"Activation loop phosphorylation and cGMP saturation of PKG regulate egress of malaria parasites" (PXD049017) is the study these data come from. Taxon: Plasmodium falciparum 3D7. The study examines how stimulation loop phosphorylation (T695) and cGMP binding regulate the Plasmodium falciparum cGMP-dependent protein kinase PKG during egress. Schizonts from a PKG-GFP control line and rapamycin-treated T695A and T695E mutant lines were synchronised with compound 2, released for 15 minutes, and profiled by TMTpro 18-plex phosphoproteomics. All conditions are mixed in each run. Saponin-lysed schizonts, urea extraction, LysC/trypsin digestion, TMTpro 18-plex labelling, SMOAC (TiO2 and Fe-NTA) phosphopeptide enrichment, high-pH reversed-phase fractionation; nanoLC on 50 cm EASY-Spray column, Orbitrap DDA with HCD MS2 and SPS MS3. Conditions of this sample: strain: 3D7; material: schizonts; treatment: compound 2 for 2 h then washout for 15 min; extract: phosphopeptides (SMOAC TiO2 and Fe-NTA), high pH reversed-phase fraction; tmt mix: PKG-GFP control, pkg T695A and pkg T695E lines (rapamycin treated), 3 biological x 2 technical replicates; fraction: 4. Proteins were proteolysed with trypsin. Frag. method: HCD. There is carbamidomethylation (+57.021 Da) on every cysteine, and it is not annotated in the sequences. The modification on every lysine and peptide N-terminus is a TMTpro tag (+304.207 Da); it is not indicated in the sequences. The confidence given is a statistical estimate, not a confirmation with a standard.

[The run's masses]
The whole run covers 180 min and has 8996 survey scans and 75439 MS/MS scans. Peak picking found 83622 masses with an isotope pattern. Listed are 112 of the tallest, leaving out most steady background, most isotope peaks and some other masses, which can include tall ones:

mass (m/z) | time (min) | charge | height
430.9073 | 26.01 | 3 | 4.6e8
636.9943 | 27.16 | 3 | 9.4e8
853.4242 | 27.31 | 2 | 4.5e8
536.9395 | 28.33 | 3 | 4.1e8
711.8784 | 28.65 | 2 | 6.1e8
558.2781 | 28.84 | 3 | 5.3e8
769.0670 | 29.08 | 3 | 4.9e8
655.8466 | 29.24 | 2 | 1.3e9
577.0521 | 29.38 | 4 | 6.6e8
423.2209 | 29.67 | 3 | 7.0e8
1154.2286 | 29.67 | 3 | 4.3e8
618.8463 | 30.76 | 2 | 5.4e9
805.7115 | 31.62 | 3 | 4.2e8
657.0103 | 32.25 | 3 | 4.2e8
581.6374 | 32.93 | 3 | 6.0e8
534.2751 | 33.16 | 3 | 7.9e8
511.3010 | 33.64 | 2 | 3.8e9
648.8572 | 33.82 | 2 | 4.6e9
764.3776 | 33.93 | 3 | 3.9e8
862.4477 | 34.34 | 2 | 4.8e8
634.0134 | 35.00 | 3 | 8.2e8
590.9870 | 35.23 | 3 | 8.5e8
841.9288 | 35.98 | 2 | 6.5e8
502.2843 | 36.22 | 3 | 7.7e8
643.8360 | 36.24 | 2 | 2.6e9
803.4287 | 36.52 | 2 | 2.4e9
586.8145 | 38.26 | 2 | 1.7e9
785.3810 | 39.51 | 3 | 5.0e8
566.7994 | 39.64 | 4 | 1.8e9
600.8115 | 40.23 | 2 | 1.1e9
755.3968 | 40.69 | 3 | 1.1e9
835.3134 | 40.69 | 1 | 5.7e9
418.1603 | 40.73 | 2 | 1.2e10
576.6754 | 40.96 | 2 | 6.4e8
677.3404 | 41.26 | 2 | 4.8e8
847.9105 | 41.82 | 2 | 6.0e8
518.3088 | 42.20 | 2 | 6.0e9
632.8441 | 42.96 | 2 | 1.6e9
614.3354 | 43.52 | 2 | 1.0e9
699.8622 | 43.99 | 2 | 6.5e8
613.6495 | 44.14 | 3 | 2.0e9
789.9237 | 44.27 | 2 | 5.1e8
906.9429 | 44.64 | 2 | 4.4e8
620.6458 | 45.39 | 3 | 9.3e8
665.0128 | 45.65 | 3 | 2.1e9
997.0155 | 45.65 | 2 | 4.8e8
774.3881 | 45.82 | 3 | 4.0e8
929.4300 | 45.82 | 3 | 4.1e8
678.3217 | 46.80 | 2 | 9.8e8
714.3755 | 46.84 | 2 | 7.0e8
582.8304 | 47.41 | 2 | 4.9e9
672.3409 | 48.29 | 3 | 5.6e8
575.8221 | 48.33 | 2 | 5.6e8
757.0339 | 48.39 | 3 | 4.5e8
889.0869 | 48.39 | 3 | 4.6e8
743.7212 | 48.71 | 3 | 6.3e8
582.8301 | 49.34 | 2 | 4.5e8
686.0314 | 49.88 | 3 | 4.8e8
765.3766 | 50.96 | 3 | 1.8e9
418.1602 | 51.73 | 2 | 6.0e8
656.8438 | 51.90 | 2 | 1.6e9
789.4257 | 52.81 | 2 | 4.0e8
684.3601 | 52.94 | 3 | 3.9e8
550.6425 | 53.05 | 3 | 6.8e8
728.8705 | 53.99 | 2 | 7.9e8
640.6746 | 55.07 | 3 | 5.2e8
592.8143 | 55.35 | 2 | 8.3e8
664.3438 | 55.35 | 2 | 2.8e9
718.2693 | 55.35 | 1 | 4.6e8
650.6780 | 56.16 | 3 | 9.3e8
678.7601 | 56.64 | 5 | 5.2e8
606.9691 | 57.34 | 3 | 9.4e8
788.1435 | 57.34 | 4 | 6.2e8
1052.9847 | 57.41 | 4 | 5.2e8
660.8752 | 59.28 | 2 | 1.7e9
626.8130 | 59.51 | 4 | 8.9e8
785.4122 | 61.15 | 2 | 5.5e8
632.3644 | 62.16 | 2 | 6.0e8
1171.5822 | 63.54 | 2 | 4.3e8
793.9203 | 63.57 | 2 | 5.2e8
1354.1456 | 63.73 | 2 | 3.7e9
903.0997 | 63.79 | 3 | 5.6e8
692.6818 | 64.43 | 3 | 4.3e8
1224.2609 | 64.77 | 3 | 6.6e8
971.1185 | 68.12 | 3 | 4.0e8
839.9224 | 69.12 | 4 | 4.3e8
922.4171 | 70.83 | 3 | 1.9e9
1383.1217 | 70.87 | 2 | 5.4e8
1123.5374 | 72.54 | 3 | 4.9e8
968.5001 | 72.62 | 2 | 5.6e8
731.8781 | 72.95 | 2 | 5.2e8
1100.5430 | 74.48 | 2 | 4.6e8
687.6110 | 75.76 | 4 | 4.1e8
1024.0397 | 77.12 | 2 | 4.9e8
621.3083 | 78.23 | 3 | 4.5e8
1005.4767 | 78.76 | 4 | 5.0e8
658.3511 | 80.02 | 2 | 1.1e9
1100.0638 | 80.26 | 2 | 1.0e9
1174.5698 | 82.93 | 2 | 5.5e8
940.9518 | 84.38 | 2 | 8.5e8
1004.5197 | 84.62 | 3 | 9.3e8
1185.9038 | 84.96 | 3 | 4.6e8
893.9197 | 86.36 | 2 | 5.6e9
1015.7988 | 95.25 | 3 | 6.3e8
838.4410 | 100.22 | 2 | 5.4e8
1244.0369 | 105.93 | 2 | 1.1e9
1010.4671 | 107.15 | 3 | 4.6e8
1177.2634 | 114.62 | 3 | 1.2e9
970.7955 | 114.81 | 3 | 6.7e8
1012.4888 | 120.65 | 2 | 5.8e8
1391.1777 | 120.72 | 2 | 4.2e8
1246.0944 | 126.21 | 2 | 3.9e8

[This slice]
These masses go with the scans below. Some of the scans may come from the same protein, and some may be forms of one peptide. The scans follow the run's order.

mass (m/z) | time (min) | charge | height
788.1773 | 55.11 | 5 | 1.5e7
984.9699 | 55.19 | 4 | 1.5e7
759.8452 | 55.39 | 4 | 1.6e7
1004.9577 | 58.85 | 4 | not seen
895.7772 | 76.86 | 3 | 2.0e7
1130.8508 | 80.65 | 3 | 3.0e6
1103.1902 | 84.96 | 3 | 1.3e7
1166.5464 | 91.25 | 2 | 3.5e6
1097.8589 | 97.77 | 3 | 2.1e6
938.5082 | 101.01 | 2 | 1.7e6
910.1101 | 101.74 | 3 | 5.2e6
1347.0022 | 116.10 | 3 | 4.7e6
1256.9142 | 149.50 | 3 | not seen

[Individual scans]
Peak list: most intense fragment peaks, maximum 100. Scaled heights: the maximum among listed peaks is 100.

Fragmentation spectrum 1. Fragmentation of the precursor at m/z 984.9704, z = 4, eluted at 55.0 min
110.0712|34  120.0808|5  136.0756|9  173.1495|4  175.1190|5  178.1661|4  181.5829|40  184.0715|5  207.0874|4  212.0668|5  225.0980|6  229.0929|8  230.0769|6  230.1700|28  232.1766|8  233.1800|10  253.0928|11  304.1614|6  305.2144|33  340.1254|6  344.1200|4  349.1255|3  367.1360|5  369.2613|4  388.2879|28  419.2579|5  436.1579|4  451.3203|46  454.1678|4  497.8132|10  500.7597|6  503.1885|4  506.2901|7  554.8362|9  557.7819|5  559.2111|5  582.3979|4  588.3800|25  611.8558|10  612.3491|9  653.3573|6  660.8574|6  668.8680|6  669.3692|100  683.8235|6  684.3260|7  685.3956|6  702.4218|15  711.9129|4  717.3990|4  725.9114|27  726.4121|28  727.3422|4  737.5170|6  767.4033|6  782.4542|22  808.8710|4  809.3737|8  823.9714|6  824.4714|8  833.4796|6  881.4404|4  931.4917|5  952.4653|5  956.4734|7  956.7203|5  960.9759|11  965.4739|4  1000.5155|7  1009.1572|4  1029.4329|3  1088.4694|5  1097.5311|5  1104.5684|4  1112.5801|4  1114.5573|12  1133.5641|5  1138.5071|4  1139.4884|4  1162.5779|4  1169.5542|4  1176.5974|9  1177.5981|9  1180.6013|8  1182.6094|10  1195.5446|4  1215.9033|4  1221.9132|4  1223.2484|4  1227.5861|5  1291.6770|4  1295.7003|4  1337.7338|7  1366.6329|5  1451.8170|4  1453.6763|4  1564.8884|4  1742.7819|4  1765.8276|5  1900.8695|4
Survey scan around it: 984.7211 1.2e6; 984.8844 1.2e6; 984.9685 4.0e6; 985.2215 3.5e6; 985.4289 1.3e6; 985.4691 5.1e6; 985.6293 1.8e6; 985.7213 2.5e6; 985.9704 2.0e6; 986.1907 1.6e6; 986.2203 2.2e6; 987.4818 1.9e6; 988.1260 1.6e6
Best hit: KQENNDILTTNNNDYSHDNS[+79.9663]NDNHK
Probability: 0.99
From: Phosphoglycerate mutase (PF3D7_1409600, Q8ILZ9)
What each peak is: y1 +K 451.3203, y2 +H 588.3800, y3 +N 702.4218, y5 +ND 931.4917, b1 +K 737.5170, b1^2 369.2613, b3^2 +QE 497.8132, b4^2 +N 554.8362, b5^2 +N 611.8558, b6 +D 1337.7338, b6^2 669.3692, b7^2 +I 725.9114, b8^2 +L 782.4542, y3-NH3 685.3956, y6-H3PO4 1000.5155, y6-H3PO4^2 500.7597, y7-H3PO4 1114.5573, y7-H3PO4^2 557.7819, y9-H3PO4 1366.6329, y9-H3PO4^2 683.8235, y10-H3PO4 1453.6763, y10-H3PO4^2 727.3422, y11-H3PO4^2 808.8710, y17-H3PO4^2 1138.5071, b6-NH3^2 660.8574, b7-NH3^2 717.3990, b9-H2O^2 823.9714, b9-NH3^2 824.4714, SH-H2O internal 207.0874, SH internal 225.0980, NN internal 229.0929, ND internal 230.0769, HD internal 253.0928, SHD internal 340.1254, NND internal 344.1200, HDN internal 367.1360, SHDN internal 454.1678, DYSH internal 503.1885, immonium H 110.0712, immonium Y 136.0756, whole tag 305.2144, y9-H3PO4^2 isotope 684.3260, b7^2 isotope 726.4121

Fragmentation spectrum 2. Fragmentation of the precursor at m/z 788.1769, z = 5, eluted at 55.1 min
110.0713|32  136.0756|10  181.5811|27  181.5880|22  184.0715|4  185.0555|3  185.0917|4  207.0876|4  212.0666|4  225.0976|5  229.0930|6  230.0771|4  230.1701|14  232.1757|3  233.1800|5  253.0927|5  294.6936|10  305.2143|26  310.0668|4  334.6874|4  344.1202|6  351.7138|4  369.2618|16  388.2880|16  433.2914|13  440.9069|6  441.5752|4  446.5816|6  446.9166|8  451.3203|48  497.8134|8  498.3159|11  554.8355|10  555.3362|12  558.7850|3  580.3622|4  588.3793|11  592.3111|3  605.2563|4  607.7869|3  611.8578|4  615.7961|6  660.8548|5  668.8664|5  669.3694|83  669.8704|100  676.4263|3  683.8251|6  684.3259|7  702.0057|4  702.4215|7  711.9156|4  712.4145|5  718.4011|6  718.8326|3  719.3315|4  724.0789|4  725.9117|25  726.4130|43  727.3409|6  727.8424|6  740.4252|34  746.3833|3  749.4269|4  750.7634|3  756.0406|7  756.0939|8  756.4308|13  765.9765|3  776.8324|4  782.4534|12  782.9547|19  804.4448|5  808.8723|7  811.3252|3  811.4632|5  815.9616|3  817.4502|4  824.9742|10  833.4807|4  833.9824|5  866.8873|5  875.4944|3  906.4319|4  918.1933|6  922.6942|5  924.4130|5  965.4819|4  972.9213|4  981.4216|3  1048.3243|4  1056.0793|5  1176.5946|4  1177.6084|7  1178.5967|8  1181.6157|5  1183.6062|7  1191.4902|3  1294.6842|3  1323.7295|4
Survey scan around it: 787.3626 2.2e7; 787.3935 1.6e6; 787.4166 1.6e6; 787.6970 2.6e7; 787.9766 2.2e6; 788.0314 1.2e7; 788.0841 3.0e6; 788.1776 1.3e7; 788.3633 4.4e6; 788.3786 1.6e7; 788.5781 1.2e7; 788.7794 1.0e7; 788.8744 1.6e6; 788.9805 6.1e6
The same neutral mass as scan 1, at another charge and at about the same time. Recurring here: that scan's b4^2, b5^2, b6^2, b7^2, b8^2, y1, y2 and y3.
Best hit: KQENNDILTTNNNDYSHDNS[+79.9663]NDNHK
Probability: 0.65
Other candidates: KQENNDILTTNNNDYS[+79.9663]HDNSNDNHK 0.30
From: Phosphoglycerate mutase (PF3D7_1409600, Q8ILZ9)
What each peak is (best match): y1 +K 451.3203, y2 +H 588.3793, y2^2 294.6936, y3 +N 702.4215, y3^2 351.7138, y4 +D 817.4502, b1^2 +K 369.2618, b2^2 +Q 433.2914, b3^2 +E 497.8134, b4^2 +N 554.8355, b5^2 +N 611.8578, b6^2 +D 669.3694, b7^2 +I 725.9117, b8^2 +L 782.4534, y9-H3PO4^2 683.8251, y10-H3PO4^2 727.3409, y11-H3PO4^2 808.8723, b6-NH3^2 660.8548, NND internal 344.1202, immonium H 110.0713, immonium Y 136.0756, whole tag 305.2143, b4^2 isotope 555.3362, b6^2 isotope 669.8704, y9-H3PO4^2 isotope 684.3259, b7^2 isotope 726.4130, y10-H3PO4^2 isotope 727.8424, b8^2 isotope 782.9547

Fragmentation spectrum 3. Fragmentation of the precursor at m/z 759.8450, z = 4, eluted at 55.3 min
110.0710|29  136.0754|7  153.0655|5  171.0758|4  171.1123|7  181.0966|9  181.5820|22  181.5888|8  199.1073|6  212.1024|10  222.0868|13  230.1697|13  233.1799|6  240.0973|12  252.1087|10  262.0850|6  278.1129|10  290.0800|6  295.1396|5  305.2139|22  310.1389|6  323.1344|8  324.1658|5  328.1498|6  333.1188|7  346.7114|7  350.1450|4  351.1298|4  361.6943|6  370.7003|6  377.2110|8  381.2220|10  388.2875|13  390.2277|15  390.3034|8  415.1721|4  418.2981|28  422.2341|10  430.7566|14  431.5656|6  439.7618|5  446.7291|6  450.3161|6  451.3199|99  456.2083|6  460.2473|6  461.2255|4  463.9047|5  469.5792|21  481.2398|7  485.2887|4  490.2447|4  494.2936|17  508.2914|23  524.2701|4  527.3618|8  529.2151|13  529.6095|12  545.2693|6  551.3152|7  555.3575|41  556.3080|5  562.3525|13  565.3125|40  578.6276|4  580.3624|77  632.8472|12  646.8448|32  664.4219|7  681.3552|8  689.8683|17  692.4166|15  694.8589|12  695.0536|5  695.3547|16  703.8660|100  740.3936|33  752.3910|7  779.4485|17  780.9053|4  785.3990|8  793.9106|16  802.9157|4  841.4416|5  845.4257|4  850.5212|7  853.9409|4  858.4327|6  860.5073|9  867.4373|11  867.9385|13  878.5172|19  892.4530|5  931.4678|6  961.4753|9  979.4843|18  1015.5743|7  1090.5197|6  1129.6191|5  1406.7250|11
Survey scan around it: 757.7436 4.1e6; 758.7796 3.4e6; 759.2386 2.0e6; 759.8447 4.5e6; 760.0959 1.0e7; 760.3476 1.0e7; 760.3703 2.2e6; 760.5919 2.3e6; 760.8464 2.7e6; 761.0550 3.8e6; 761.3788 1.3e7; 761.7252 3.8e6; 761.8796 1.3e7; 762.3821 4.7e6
Best hit: IHHSVHNYNPTEQS[+79.9663]S[+79.9663]TCEK
Probability: 0.75
Other candidates: IHHSVHNYNPT[+79.9663]EQSS[+79.9663]TCEK 0.10; IHHSVHNYNPT[+79.9663]EQS[+79.9663]STCEK 0.10
From: Uncharacterized protein (PF3D7_0922800, C0H552)
What each peak is (best match): y1 +K 451.3199, y2 +E 580.3624, y3 +C 740.3936, y3^2 370.7003, y4 +T 841.4416, b1 +I 418.2981, b2 +H 555.3575, b3 +H 692.4166, b3^2 346.7114, b4 +S 779.4485, b4^2 390.2277, b5 +V 878.5172, b5^2 439.7618, b6 +H 1015.5743, b6^2 508.2914, b7 +N 1129.6191, b7^2 565.3125, b7^3 377.2110, b8^2 +Y 646.8448, b8^3 431.5656, b9 +N 1406.7250, b9^2 703.8660, b9^3 469.5792, b10^2 +P 752.3910, b11^2 +T 802.9157, b12^2 +E 867.4373, b12^3 578.6276, b13^2 +Q 931.4678, y2-H2O 562.3525, y3-H2O^2 361.6943, b4-H2O^2 381.2220, b5-H2O 860.5073, b5-H2O^2 430.7566, b7-H2O^2 556.3080, b9-H2O^2 694.8589, b9-NH3^2 695.3547, b11-H2O^2 793.9106, b12-H2O^2 858.4327, a1 390.3034, a2 527.3618, a3 664.4219, a5 850.5212, PT-CO internal 171.1123, PT-H2O internal 181.0966, PT internal 199.1073, NP internal 212.1024, HN internal 252.1087, TC internal 262.0850, NY internal 278.1129, CE internal 290.0800, PTE-H2O internal 310.1389, HSV internal 324.1658, PTE internal 328.1498, HNY internal 415.1721, PTEQ internal 456.2083, HHSV internal 461.2255, HNYN internal 529.2151, immonium H 110.0710, immonium Y 136.0754, whole tag 305.2139, b12^2 isotope 867.9385

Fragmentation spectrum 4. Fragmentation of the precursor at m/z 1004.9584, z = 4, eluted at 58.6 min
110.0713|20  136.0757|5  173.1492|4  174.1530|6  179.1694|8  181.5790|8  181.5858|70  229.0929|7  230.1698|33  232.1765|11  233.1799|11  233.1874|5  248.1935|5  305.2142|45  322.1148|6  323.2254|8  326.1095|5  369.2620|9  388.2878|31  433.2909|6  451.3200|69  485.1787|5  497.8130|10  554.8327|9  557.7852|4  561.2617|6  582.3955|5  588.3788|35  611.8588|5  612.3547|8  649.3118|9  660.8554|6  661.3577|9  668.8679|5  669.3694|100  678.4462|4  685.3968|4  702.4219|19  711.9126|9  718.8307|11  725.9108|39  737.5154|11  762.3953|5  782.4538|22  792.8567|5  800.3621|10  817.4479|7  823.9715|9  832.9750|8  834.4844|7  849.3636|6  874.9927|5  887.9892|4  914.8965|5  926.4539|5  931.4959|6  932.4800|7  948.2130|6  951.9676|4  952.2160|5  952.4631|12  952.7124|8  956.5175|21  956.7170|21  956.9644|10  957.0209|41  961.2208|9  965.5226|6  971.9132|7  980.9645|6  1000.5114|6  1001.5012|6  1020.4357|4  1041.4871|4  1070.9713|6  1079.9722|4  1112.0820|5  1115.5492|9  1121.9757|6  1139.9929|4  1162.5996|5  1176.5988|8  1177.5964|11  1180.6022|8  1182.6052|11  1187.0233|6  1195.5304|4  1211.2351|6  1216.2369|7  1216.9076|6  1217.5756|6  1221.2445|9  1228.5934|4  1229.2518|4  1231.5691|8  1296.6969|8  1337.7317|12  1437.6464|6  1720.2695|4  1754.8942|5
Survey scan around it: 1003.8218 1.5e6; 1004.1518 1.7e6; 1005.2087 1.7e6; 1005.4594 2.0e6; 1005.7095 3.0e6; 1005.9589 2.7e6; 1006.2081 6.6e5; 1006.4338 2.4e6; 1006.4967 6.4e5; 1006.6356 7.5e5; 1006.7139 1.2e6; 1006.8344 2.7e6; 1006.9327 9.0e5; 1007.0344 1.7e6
Best hit: KQENNDILTTNNNDY[+79.9663]SHDNS[+79.9663]NDNHK
Probability: 0.40
Other candidates: KQENNDILTTNNNDYS[+79.9663]HDNS[+79.9663]NDNHK 0.30; KQENNDILTTNNNDY[+79.9663]S[+79.9663]HDNSNDNHK 0.20
From: Phosphoglycerate mutase (PF3D7_1409600, Q8ILZ9)
What each peak is (best match): y1 +K 451.3200, y2 +H 588.3788, y3 +N 702.4219, y4 +D 817.4479, y5 +N 931.4959, b1 +K 737.5154, b1^2 369.2620, b2^2 +Q 433.2909, b3^2 +E 497.8130, b4^2 +N 554.8327, b5^2 +N 611.8588, b6 +D 1337.7317, b6^2 669.3694, b7^2 +I 725.9108, b8^2 +L 782.4538, b9^2 +T 832.9750, b14^2 1112.0820, y3-NH3 685.3968, y6-H3PO4 1000.5114, y7-H3PO4^2 557.7852, b6-NH3^2 660.8554, b9-H2O^2 823.9715, b10-NH3^2 874.9927, immonium H 110.0713, immonium Y 136.0757, whole tag 305.2142, b6-NH3^2 isotope 661.3577

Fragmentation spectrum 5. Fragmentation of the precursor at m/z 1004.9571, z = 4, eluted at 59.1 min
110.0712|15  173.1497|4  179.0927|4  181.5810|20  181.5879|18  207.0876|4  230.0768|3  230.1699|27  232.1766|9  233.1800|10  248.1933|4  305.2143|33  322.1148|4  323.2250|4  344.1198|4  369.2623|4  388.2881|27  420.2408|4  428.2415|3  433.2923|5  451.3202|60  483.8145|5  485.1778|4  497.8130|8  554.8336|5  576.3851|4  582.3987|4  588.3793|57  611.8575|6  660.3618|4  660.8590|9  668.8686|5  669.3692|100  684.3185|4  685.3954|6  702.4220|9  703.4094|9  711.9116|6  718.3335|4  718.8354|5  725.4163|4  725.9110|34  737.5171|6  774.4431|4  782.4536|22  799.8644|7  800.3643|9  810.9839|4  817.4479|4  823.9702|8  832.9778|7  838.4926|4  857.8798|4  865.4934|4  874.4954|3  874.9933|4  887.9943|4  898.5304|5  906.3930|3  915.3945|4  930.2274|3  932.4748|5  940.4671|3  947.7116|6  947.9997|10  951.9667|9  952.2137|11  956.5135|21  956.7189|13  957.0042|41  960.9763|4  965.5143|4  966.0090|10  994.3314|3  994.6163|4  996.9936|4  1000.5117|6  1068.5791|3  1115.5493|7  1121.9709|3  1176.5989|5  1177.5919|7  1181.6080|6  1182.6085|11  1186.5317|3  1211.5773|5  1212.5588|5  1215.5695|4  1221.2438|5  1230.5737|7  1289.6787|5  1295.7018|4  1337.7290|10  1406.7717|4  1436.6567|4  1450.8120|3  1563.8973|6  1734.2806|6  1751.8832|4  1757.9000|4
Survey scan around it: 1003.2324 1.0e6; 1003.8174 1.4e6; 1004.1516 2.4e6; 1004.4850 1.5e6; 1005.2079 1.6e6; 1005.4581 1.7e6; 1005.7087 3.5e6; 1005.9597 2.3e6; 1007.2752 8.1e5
Best hit: KQENNDILTT[+79.9663]NNNDYS[+79.9663]HDNSNDNHK
Probability: 0.25
Other candidates: KQENNDILTT[+79.9663]NNNDY[+79.9663]SHDNSNDNHK 0.15; KQENNDILT[+79.9663]TNNNDYS[+79.9663]HDNSNDNHK 0.15; KQENNDILT[+79.9663]TNNNDY[+79.9663]SHDNSNDNHK 0.10
From: Phosphoglycerate mutase (PF3D7_1409600, Q8ILZ9), if the peptide is right
What each peak is (best match): y1 +K 451.3202, y2 +H 588.3793, y3 +N 702.4220, y4 +D 817.4479, b1 +K 737.5171, b1^2 369.2623, b2^2 +Q 433.2923, b3 +E 994.6163, b3^2 497.8130, b4^2 +N 554.8336, b5^2 +N 611.8575, b6 +D 1337.7290, b6^2 669.3692, b7 +I 1450.8120, b7^2 725.9110, b8 +L 1563.8973, b8^2 782.4536, b9^2 +T 832.9778, y3-NH3 685.3954, y6-H2O 1000.5117, y7-NH3 1115.5493, y8-NH3 1230.5737, y9-NH3^2 684.3185, b6-H2O^2 660.3618, b6-NH3^2 660.8590, b9-H2O^2 823.9702, b10-H3PO4^2 874.4954, ND internal 230.0768, NND internal 344.1198, immonium H 110.0712, whole tag 305.2143, b10-H3PO4^2 isotope 874.9933

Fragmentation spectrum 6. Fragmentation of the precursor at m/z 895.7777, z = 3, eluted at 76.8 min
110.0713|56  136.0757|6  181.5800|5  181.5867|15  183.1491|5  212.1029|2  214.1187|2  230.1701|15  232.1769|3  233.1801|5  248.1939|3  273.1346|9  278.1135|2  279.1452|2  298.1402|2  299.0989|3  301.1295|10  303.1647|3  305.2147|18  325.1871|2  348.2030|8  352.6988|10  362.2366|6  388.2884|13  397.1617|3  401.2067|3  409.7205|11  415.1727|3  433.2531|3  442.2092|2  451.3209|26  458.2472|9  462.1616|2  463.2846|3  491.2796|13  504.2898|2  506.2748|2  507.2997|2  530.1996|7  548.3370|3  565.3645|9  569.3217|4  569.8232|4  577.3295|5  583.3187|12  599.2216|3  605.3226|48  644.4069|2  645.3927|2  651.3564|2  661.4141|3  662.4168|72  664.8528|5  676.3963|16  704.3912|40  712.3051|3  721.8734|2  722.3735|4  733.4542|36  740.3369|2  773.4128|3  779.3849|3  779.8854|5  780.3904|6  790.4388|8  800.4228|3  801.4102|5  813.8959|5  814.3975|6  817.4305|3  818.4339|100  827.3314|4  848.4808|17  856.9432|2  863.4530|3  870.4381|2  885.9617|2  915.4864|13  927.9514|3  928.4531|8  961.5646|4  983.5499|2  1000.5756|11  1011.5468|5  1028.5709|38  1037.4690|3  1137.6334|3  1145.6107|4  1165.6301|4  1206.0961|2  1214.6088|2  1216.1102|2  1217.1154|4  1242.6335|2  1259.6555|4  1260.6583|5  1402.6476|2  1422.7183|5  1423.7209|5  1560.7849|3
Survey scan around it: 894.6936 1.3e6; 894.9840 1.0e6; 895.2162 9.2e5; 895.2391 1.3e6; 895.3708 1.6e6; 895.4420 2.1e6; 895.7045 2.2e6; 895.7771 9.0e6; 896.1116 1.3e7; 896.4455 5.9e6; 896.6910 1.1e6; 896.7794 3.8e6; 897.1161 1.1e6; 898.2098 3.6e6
Best hit: GENVNPLHYNDS[+79.9663]IDAPNK
Probability: 0.99
From: Tubby domain-containing protein, putative (PF3D7_1406100, Q8IM33)
What each peak is: y1 +K 451.3209, y2 +N 565.3645, y3 +P 662.4168, y4 +A 733.4542, y5 +D 848.4808, y6 +I 961.5646, b1 +G 362.2366, b2 +E 491.2796, b3 +N 605.3226, b4 +V 704.3912, b5 +N 818.4339, b6 +P 915.4864, b7 +L 1028.5709, b8 +H 1165.6301, b8^2 583.3187, b9^2 +Y 664.8528, b10^2 +N 721.8734, b11^2 +D 779.3849, y2-NH3 548.3370, y3-H2O 644.4069, y3-NH3 645.3927, y8-H3PO4 1145.6107, y9-H3PO4 1259.6555, y10-H3PO4 1422.7183, y11-H3PO4^2 780.3904, b5-H2O 800.4228, b5-NH3 801.4102, b7-NH3 1011.5468, b12-H3PO4^2 813.8959, b13-H3PO4^2 870.4381, b14-H3PO4^2 927.9514, a2 463.2846, a3 577.3295, a4 676.3963, a5 790.4388, a7 1000.5756, a8 1137.6334, NP internal 212.1029, NV internal 214.1187, HY-CO internal 273.1346, YN internal 278.1135, HY internal 301.1295, NPL internal 325.1871, PLH internal 348.2030, HYN internal 415.1727, HYND internal 530.1996, PLHYND internal 740.3369, immonium H 110.0713, immonium Y 136.0757, whole tag 305.2147, b11^2 isotope 779.8854, b12-H3PO4^2 isotope 814.3975, y9-H3PO4 isotope 1260.6583, y10-H3PO4 isotope 1423.7209

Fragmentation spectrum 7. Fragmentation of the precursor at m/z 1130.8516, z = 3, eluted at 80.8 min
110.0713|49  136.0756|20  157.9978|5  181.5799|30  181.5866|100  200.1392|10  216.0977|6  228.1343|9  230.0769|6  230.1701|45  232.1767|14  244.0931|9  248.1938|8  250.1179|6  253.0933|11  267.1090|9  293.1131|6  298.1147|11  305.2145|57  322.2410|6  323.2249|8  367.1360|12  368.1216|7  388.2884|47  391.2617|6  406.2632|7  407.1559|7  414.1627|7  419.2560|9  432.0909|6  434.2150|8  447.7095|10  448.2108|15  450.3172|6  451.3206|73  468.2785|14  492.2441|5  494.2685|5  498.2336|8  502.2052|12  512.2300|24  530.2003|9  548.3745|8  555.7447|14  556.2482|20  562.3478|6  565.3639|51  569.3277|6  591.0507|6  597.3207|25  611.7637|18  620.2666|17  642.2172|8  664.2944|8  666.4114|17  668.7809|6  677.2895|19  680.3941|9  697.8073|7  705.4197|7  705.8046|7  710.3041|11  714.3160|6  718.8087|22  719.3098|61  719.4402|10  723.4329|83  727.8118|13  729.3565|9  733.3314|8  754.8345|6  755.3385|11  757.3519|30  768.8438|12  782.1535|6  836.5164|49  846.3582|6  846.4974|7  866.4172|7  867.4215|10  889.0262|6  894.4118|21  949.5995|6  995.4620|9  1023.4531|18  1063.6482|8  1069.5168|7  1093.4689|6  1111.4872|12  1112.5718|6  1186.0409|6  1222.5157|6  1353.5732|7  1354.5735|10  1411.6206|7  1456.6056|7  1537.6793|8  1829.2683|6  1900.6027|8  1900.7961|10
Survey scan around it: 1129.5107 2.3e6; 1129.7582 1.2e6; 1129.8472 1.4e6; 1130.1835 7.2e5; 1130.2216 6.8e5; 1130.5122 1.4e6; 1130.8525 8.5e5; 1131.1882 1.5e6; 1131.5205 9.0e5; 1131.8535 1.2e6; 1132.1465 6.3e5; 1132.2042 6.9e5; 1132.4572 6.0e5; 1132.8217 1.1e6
Best hit: YECHESENTVSSNNY[+79.9663]ENIIGTNK
Probability: 0.30
Other candidates: YECHESENTVS[+79.9663]SNNYENIIGTNK 0.25; YECHESENTVSS[+79.9663]NNYENIIGTNK 0.20; YECHESENT[+79.9663]VSSNNYENIIGTNK 0.20
From: Tubby domain-containing protein, putative (PF3D7_1406100, Q8IM33)
What each peak is (best match): y1 +K 451.3206, y2 +N 565.3639, y3 +T 666.4114, y4 +G 723.4329, y5 +I 836.5164, y6 +I 949.5995, y7 +N 1063.6482, b1 +Y 468.2785, b2 +E 597.3207, b3 +C 757.3519, b4 +H 894.4118, b4^2 447.7095, b5 +E 1023.4531, b5^2 512.2300, b6^2 +S 555.7447, b7^2 +E 620.2666, b8 +N 1353.5732, b8^2 677.2895, b9^2 +T 727.8118, y4-H2O 705.4197, b8-NH3^2 668.7809, b9-H2O^2 718.8087, b20-NH3^2 1354.5735, a2 569.3277, a3 729.3565, a4 866.4172, a5 995.4620, NI-CO internal 200.1392, NT internal 216.0977, NI internal 228.1343, EN internal 244.0931, HE internal 267.1090, immonium H 110.0713, immonium Y 136.0756, whole tag 305.2145, b6^2 isotope 556.2482

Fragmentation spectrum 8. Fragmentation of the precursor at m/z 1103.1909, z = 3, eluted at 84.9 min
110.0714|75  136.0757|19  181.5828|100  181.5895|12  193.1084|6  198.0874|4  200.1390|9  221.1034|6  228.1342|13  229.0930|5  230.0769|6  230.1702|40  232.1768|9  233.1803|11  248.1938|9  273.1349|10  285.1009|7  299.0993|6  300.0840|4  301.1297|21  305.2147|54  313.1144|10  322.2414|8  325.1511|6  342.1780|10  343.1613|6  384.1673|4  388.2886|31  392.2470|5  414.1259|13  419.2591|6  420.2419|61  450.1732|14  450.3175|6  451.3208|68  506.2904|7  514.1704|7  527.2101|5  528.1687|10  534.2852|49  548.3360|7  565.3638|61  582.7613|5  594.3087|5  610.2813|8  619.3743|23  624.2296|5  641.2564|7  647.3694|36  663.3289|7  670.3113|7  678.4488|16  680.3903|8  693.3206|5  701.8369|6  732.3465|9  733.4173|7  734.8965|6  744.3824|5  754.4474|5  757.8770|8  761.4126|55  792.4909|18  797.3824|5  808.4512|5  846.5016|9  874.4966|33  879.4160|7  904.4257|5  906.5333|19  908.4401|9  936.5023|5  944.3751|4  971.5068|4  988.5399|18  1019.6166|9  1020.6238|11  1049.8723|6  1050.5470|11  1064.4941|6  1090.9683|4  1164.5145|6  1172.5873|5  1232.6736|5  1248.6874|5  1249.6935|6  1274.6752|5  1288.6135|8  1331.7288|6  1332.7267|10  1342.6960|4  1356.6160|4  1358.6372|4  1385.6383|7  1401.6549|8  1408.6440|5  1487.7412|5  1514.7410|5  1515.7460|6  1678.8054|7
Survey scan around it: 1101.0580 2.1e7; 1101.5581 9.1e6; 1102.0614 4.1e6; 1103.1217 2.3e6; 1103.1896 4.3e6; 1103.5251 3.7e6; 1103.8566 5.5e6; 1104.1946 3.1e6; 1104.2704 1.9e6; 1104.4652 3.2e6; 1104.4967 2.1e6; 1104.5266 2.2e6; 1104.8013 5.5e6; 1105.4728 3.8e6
Best hit: DNINLNS[+79.9663]DDNIYHM[+15.9949]NDINNINK
Probability: 0.99
From: Tubby domain-containing protein, putative (PF3D7_1406100, Q8IM33)
What each peak is: y1 +K 451.3208, y2 +N 565.3638, y3 +I 678.4488, y4 +N 792.4909, y5 +N 906.5333, y6 +I 1019.6166, y8 +ND 1248.6874, b1 +D 420.2419, b2 +N 534.2852, b3 +I 647.3694, b4 +N 761.4126, b5 +L 874.4966, b6 +N 988.5399, y2-NH3 548.3360, y9-CH4SO 1331.7288, y10-NH3 1515.7460, b4-NH3 744.3824, b6-NH3 971.5068, b8-H3PO4 1172.5873, b10-H3PO4 1401.6549, b11-H3PO4 1514.7410, a1 392.2470, a2 506.2904, a3 619.3743, a4 733.4173, a5 846.5016, NI-CO internal 200.1390, NI internal 228.1342, NN internal 229.0930, DN internal 230.0769, YH-CO internal 273.1349, HM[+15.9949] internal 285.1009, YH internal 301.1297, NIN internal 342.1780, DNI internal 343.1613, HM[+15.9949]ND internal 514.1704, immonium H 110.0714, immonium Y 136.0757, whole tag 305.2147, y6 isotope 1020.6238, y8 isotope 1249.6935

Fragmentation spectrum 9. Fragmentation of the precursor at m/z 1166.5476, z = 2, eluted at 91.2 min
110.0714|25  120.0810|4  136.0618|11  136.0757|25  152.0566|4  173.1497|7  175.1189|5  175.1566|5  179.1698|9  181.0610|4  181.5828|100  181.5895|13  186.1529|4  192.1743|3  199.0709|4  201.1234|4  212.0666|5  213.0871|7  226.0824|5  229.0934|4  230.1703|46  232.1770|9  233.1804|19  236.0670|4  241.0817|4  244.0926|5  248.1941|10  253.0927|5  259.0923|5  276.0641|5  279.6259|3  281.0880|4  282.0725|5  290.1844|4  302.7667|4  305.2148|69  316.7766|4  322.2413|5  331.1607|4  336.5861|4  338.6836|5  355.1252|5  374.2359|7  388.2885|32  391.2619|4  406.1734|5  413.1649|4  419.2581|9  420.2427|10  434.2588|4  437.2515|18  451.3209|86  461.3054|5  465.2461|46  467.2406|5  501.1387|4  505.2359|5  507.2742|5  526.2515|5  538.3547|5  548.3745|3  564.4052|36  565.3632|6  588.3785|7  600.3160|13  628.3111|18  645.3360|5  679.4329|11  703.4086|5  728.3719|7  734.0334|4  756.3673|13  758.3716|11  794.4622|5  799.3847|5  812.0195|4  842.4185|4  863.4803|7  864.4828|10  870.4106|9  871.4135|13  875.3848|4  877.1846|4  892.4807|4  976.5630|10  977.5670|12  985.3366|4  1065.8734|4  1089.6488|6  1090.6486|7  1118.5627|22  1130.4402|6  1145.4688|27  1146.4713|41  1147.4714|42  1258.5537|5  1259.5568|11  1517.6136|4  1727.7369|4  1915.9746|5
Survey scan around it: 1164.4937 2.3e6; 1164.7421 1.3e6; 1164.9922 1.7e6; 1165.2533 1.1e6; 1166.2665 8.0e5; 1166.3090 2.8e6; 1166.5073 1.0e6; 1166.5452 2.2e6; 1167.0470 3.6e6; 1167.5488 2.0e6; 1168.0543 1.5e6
Best hit: CYQNCDIIS[+79.9663]DDIK
Probability: 0.99
From: Uncharacterized protein (PF3D7_0922800, C0H552)
What each peak is: y1 +K 451.3209, y2 +I 564.4052, y3 +D 679.4329, y4 +D 794.4622, b1 +C 465.2461, b2 +Y 628.3111, b3 +Q 756.3673, b4 +N 870.4106, b6 +CD 1145.4688, b7 +I 1258.5537, y5-H3PO4 863.4803, y6-H3PO4 976.5630, y7-H3PO4 1089.6488, a1 437.2515, a2 600.3160, a3 728.3719, a4 842.4185, YQN internal 406.1734, immonium Y 136.0757, whole tag 305.2148, y6-H3PO4 isotope 977.5670, y7-H3PO4 isotope 1090.6486

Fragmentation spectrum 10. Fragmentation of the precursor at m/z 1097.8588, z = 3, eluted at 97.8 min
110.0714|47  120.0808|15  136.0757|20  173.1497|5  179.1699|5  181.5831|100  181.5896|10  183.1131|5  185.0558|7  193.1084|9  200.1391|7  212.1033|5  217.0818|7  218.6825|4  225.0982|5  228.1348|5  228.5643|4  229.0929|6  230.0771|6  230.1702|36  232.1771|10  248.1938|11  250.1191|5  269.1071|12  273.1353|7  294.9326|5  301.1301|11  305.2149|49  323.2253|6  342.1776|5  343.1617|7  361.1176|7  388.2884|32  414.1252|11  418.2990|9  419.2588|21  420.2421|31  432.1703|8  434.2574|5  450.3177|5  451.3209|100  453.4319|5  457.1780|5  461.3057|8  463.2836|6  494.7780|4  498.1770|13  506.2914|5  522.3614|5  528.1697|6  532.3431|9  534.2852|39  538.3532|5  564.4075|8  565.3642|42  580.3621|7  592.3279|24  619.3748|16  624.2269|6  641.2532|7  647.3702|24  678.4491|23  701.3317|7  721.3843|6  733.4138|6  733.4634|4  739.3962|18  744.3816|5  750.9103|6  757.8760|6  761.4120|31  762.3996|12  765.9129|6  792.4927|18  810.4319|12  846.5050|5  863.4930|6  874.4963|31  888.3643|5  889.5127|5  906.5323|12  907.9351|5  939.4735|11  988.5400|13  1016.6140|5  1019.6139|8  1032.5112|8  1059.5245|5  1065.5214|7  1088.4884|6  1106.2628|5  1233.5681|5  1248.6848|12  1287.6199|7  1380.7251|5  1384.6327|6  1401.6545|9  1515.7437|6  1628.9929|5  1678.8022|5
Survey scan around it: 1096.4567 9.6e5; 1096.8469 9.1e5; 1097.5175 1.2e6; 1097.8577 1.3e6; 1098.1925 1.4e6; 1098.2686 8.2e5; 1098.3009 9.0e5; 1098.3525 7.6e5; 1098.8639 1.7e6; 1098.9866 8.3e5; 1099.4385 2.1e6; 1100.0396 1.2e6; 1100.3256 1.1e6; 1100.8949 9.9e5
Against scan 8, this peptide measures about 16.00 Da lighter. Shared peaks include scan 8's b6, y1, y2, y3, y4, y5, y6 and y8.
Best hit: DNINLNS[+79.9663]DDNIYHMNDINNINK
Probability: 0.99
From: Tubby domain-containing protein, putative (PF3D7_1406100, Q8IM33)
What each peak is: y1 +K 451.3209, y2 +N 565.3642, y3 +I 678.4491, y4 +N 792.4927, y5 +N 906.5323, y6 +I 1019.6139, y8 +ND 1248.6848, b1 +D 420.2421, b2 +N 534.2852, b3 +I 647.3702, b4 +N 761.4120, b5 +L 874.4963, b6 +N 988.5400, y5-NH3 889.5127, b4-NH3 744.3816, b9-H3PO4 1287.6199, b10-H3PO4 1401.6545, b13-H3PO4^2 907.9351, a2 506.2914, a3 619.3748, a4 733.4138, a5 846.5050, NIN internal 342.1776, DNI internal 343.1617, MND internal 361.1176, YHM internal 432.1703, HMND internal 498.1770, immonium H 110.0714, immonium Y 136.0757, whole tag 305.2149

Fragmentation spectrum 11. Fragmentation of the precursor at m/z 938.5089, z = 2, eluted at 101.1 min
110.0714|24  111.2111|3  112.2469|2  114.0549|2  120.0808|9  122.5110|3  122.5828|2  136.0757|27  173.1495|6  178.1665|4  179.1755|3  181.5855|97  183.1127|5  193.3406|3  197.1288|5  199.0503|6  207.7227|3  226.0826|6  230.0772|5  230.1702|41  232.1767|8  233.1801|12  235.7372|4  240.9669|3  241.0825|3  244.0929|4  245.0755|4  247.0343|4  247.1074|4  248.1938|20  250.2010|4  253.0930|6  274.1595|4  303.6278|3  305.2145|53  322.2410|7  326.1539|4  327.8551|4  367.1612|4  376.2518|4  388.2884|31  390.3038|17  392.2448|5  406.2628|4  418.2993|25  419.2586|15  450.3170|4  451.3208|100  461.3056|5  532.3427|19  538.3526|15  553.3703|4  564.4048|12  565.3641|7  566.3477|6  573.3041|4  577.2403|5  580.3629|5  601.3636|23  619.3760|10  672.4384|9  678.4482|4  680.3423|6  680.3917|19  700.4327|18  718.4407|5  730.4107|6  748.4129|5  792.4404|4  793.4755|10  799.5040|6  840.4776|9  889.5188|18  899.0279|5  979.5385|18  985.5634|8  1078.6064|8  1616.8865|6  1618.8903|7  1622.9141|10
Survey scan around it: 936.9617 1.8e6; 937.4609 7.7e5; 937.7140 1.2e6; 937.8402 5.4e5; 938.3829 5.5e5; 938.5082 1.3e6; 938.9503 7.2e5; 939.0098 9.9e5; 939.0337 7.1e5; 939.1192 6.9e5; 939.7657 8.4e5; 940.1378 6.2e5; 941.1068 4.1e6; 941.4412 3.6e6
Best hit: INS[+79.9663]VVGEINDK
Probability: 0.99
From: Uncharacterized protein (PF3D7_0922800, C0H552)
What each peak is: y1 +K 451.3208, y2 +D 566.3477, y3 +N 680.3917, y4 +I 793.4755, y6 +GE 979.5385, y7 +V 1078.6064, b1 +I 418.2993, b2 +N 532.3427, b3-H3PO4 601.3636, b4-H3PO4 700.4327, b5-H3PO4 799.5040, b7-H3PO4 985.5634, a1 390.3038, precursor-H3PO4^2 889.5188, whole tag 305.2145

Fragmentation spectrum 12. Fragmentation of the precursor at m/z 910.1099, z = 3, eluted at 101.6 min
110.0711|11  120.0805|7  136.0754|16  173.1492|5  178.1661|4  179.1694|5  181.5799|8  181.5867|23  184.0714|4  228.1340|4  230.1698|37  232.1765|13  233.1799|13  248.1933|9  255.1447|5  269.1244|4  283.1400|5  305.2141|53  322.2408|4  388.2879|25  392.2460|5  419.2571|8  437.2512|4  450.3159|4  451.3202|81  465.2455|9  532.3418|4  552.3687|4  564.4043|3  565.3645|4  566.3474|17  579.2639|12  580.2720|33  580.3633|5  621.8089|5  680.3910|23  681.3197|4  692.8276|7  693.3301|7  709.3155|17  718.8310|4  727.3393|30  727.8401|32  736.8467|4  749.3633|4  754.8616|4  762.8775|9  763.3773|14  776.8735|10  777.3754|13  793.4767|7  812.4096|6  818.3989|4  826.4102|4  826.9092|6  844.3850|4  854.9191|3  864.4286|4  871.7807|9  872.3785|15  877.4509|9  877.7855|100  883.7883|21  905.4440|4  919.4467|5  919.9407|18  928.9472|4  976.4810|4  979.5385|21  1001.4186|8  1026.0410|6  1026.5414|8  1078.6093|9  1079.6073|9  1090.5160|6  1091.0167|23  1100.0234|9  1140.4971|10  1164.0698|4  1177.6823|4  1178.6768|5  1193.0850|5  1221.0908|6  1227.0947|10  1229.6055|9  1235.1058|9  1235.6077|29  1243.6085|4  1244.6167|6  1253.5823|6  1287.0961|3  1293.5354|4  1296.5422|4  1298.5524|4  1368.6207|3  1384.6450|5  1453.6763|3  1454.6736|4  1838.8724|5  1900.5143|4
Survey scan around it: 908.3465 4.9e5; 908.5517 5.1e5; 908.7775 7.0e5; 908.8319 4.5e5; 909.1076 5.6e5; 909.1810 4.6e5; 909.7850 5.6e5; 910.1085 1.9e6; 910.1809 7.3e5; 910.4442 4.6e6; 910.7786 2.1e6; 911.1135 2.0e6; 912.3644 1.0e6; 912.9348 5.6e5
Against scan 11, the neutral mass is about 852.30 Da heavier. The peaks in common include scan 11's y1, y2, y3, y4, y6 and y7. Moved by the same mass: that scan's b2 to 1384.6450 (b8 here).
Best hit: CDEYERINS[+79.9663]VVGEINDK
Probability: 0.99
From: Uncharacterized protein (PF3D7_0922800, C0H552)
What each peak is: y1 +K 451.3202, y2 +D 566.3474, y3 +N 680.3910, y4 +I 793.4767, y6 +GE 979.5385, y7 +V 1078.6093, y8 +V 1177.6823, b1 +C 465.2455, b2 +D 580.2720, b3 +E 709.3155, b4 +Y 872.3785, b5 +E 1001.4186, b6^2 +R 579.2639, b8 +IN 1384.6450, b8^2 692.8276, y15-H3PO4^2 1026.0410, b6-NH3 1140.4971, b7-NH3 1253.5823, b9-H3PO4 1453.6763, b9-H3PO4^2 727.3393, b10-H3PO4^2 776.8735, b11-H3PO4^2 826.4102, b12-H3PO4^2 854.9191, b13-H3PO4^2 919.4467, b16-H3PO4^2 1090.5160, a1 437.2512, a3 681.3197, a4 844.3850, precursor-H3PO4^3 877.4509, immonium Y 136.0754, whole tag 305.2141, b8^2 isotope 693.3301, b9-H3PO4^2 isotope 727.8401, b10-H3PO4^2 isotope 777.3754, b11-H3PO4^2 isotope 826.9092, y15-H3PO4^2 isotope 1026.5414, y7 isotope 1079.6073, y8 isotope 1178.6768, b9-H3PO4 isotope 1454.6736

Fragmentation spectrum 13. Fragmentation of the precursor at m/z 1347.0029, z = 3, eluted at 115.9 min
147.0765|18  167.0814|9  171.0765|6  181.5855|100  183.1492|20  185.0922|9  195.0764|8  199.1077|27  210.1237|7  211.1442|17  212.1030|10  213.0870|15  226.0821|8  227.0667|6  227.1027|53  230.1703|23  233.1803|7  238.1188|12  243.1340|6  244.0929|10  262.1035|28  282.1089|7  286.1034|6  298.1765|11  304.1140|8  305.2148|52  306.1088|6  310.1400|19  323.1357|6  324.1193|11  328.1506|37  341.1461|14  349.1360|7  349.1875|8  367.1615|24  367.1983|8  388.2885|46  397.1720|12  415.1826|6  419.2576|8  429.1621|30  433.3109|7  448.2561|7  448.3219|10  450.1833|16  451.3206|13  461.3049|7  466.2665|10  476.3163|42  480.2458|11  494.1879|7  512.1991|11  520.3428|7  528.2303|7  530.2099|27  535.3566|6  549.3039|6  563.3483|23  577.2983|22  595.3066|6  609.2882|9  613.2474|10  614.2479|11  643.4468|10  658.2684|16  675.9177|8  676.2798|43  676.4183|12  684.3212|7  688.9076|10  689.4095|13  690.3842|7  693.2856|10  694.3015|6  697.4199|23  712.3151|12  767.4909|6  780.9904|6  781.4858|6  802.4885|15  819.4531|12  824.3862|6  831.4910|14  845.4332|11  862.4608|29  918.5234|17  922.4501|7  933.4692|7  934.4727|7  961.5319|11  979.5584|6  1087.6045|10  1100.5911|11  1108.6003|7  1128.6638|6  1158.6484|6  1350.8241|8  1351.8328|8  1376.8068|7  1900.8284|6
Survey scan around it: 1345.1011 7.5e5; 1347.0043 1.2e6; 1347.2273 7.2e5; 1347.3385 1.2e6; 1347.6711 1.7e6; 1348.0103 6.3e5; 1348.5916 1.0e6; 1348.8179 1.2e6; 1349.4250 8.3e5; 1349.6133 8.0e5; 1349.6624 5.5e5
Best hit: no peptide assigned

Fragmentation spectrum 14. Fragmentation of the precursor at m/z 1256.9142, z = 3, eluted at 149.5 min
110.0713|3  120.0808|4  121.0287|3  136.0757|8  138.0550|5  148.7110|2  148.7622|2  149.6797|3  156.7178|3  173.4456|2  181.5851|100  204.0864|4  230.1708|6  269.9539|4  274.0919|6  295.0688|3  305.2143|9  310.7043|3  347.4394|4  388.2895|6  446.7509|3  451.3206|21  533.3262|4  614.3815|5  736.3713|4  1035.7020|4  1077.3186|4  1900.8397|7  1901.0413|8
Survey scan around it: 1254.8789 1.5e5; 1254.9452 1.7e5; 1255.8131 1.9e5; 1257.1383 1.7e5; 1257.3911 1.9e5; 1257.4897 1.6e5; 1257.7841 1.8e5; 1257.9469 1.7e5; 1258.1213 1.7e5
Best hit: none found

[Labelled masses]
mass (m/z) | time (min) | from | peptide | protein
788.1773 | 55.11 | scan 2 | KQENNDILTTNNNDYSHDNS[+79.9663]NDNHK (site uncertain) | Phosphoglycerate mutase (Q8ILZ9)
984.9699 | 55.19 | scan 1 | KQENNDILTTNNNDYSHDNS[+79.9663]NDNHK | Phosphoglycerate mutase (Q8ILZ9)
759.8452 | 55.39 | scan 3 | IHHSVHNYNPTEQS[+79.9663]S[+79.9663]TCEK (site uncertain) | Uncharacterized protein (C0H552)
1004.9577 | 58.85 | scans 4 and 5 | KQENNDILTTNNNDY[+79.9663]SHDNS[+79.9663]NDNHK (site uncertain) | Phosphoglycerate mutase (Q8ILZ9)
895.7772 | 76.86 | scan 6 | GENVNPLHYNDS[+79.9663]IDAPNK | Tubby domain-containing protein, putative (Q8IM33)
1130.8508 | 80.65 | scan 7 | YECHESENTVSSNNY[+79.9663]ENIIGTNK (site uncertain) | Tubby domain-containing protein, putative (Q8IM33)
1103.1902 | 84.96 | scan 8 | DNINLNS[+79.9663]DDNIYHM[+15.9949]NDINNINK | Tubby domain-containing protein, putative (Q8IM33)
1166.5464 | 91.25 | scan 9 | CYQNCDIIS[+79.9663]DDIK | Uncharacterized protein (C0H552)
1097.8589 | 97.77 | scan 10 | DNINLNS[+79.9663]DDNIYHMNDINNINK | Tubby domain-containing protein, putative (Q8IM33)
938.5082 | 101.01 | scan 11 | INS[+79.9663]VVGEINDK | Uncharacterized protein (C0H552)
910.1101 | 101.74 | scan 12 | CDEYERINS[+79.9663]VVGEINDK | Uncharacterized protein (C0H552)
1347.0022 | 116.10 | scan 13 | unlabelled | -
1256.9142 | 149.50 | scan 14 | unlabelled | -

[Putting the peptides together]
- Scans 3, 9, 11 and 12: 4 peptides of Uncharacterized protein (PF3D7_0922800, C0H552). These scans cover residues 1006-1018, 2290-2308 and 2316-2332 of its 4255 residues.
- Scans 6, 7, 8 and 10: 3 peptides of Tubby domain-containing protein, putative (PF3D7_1406100, Q8IM33). These scans cover residues 420-441, 541-563 and 717-734 of its 1361 residues.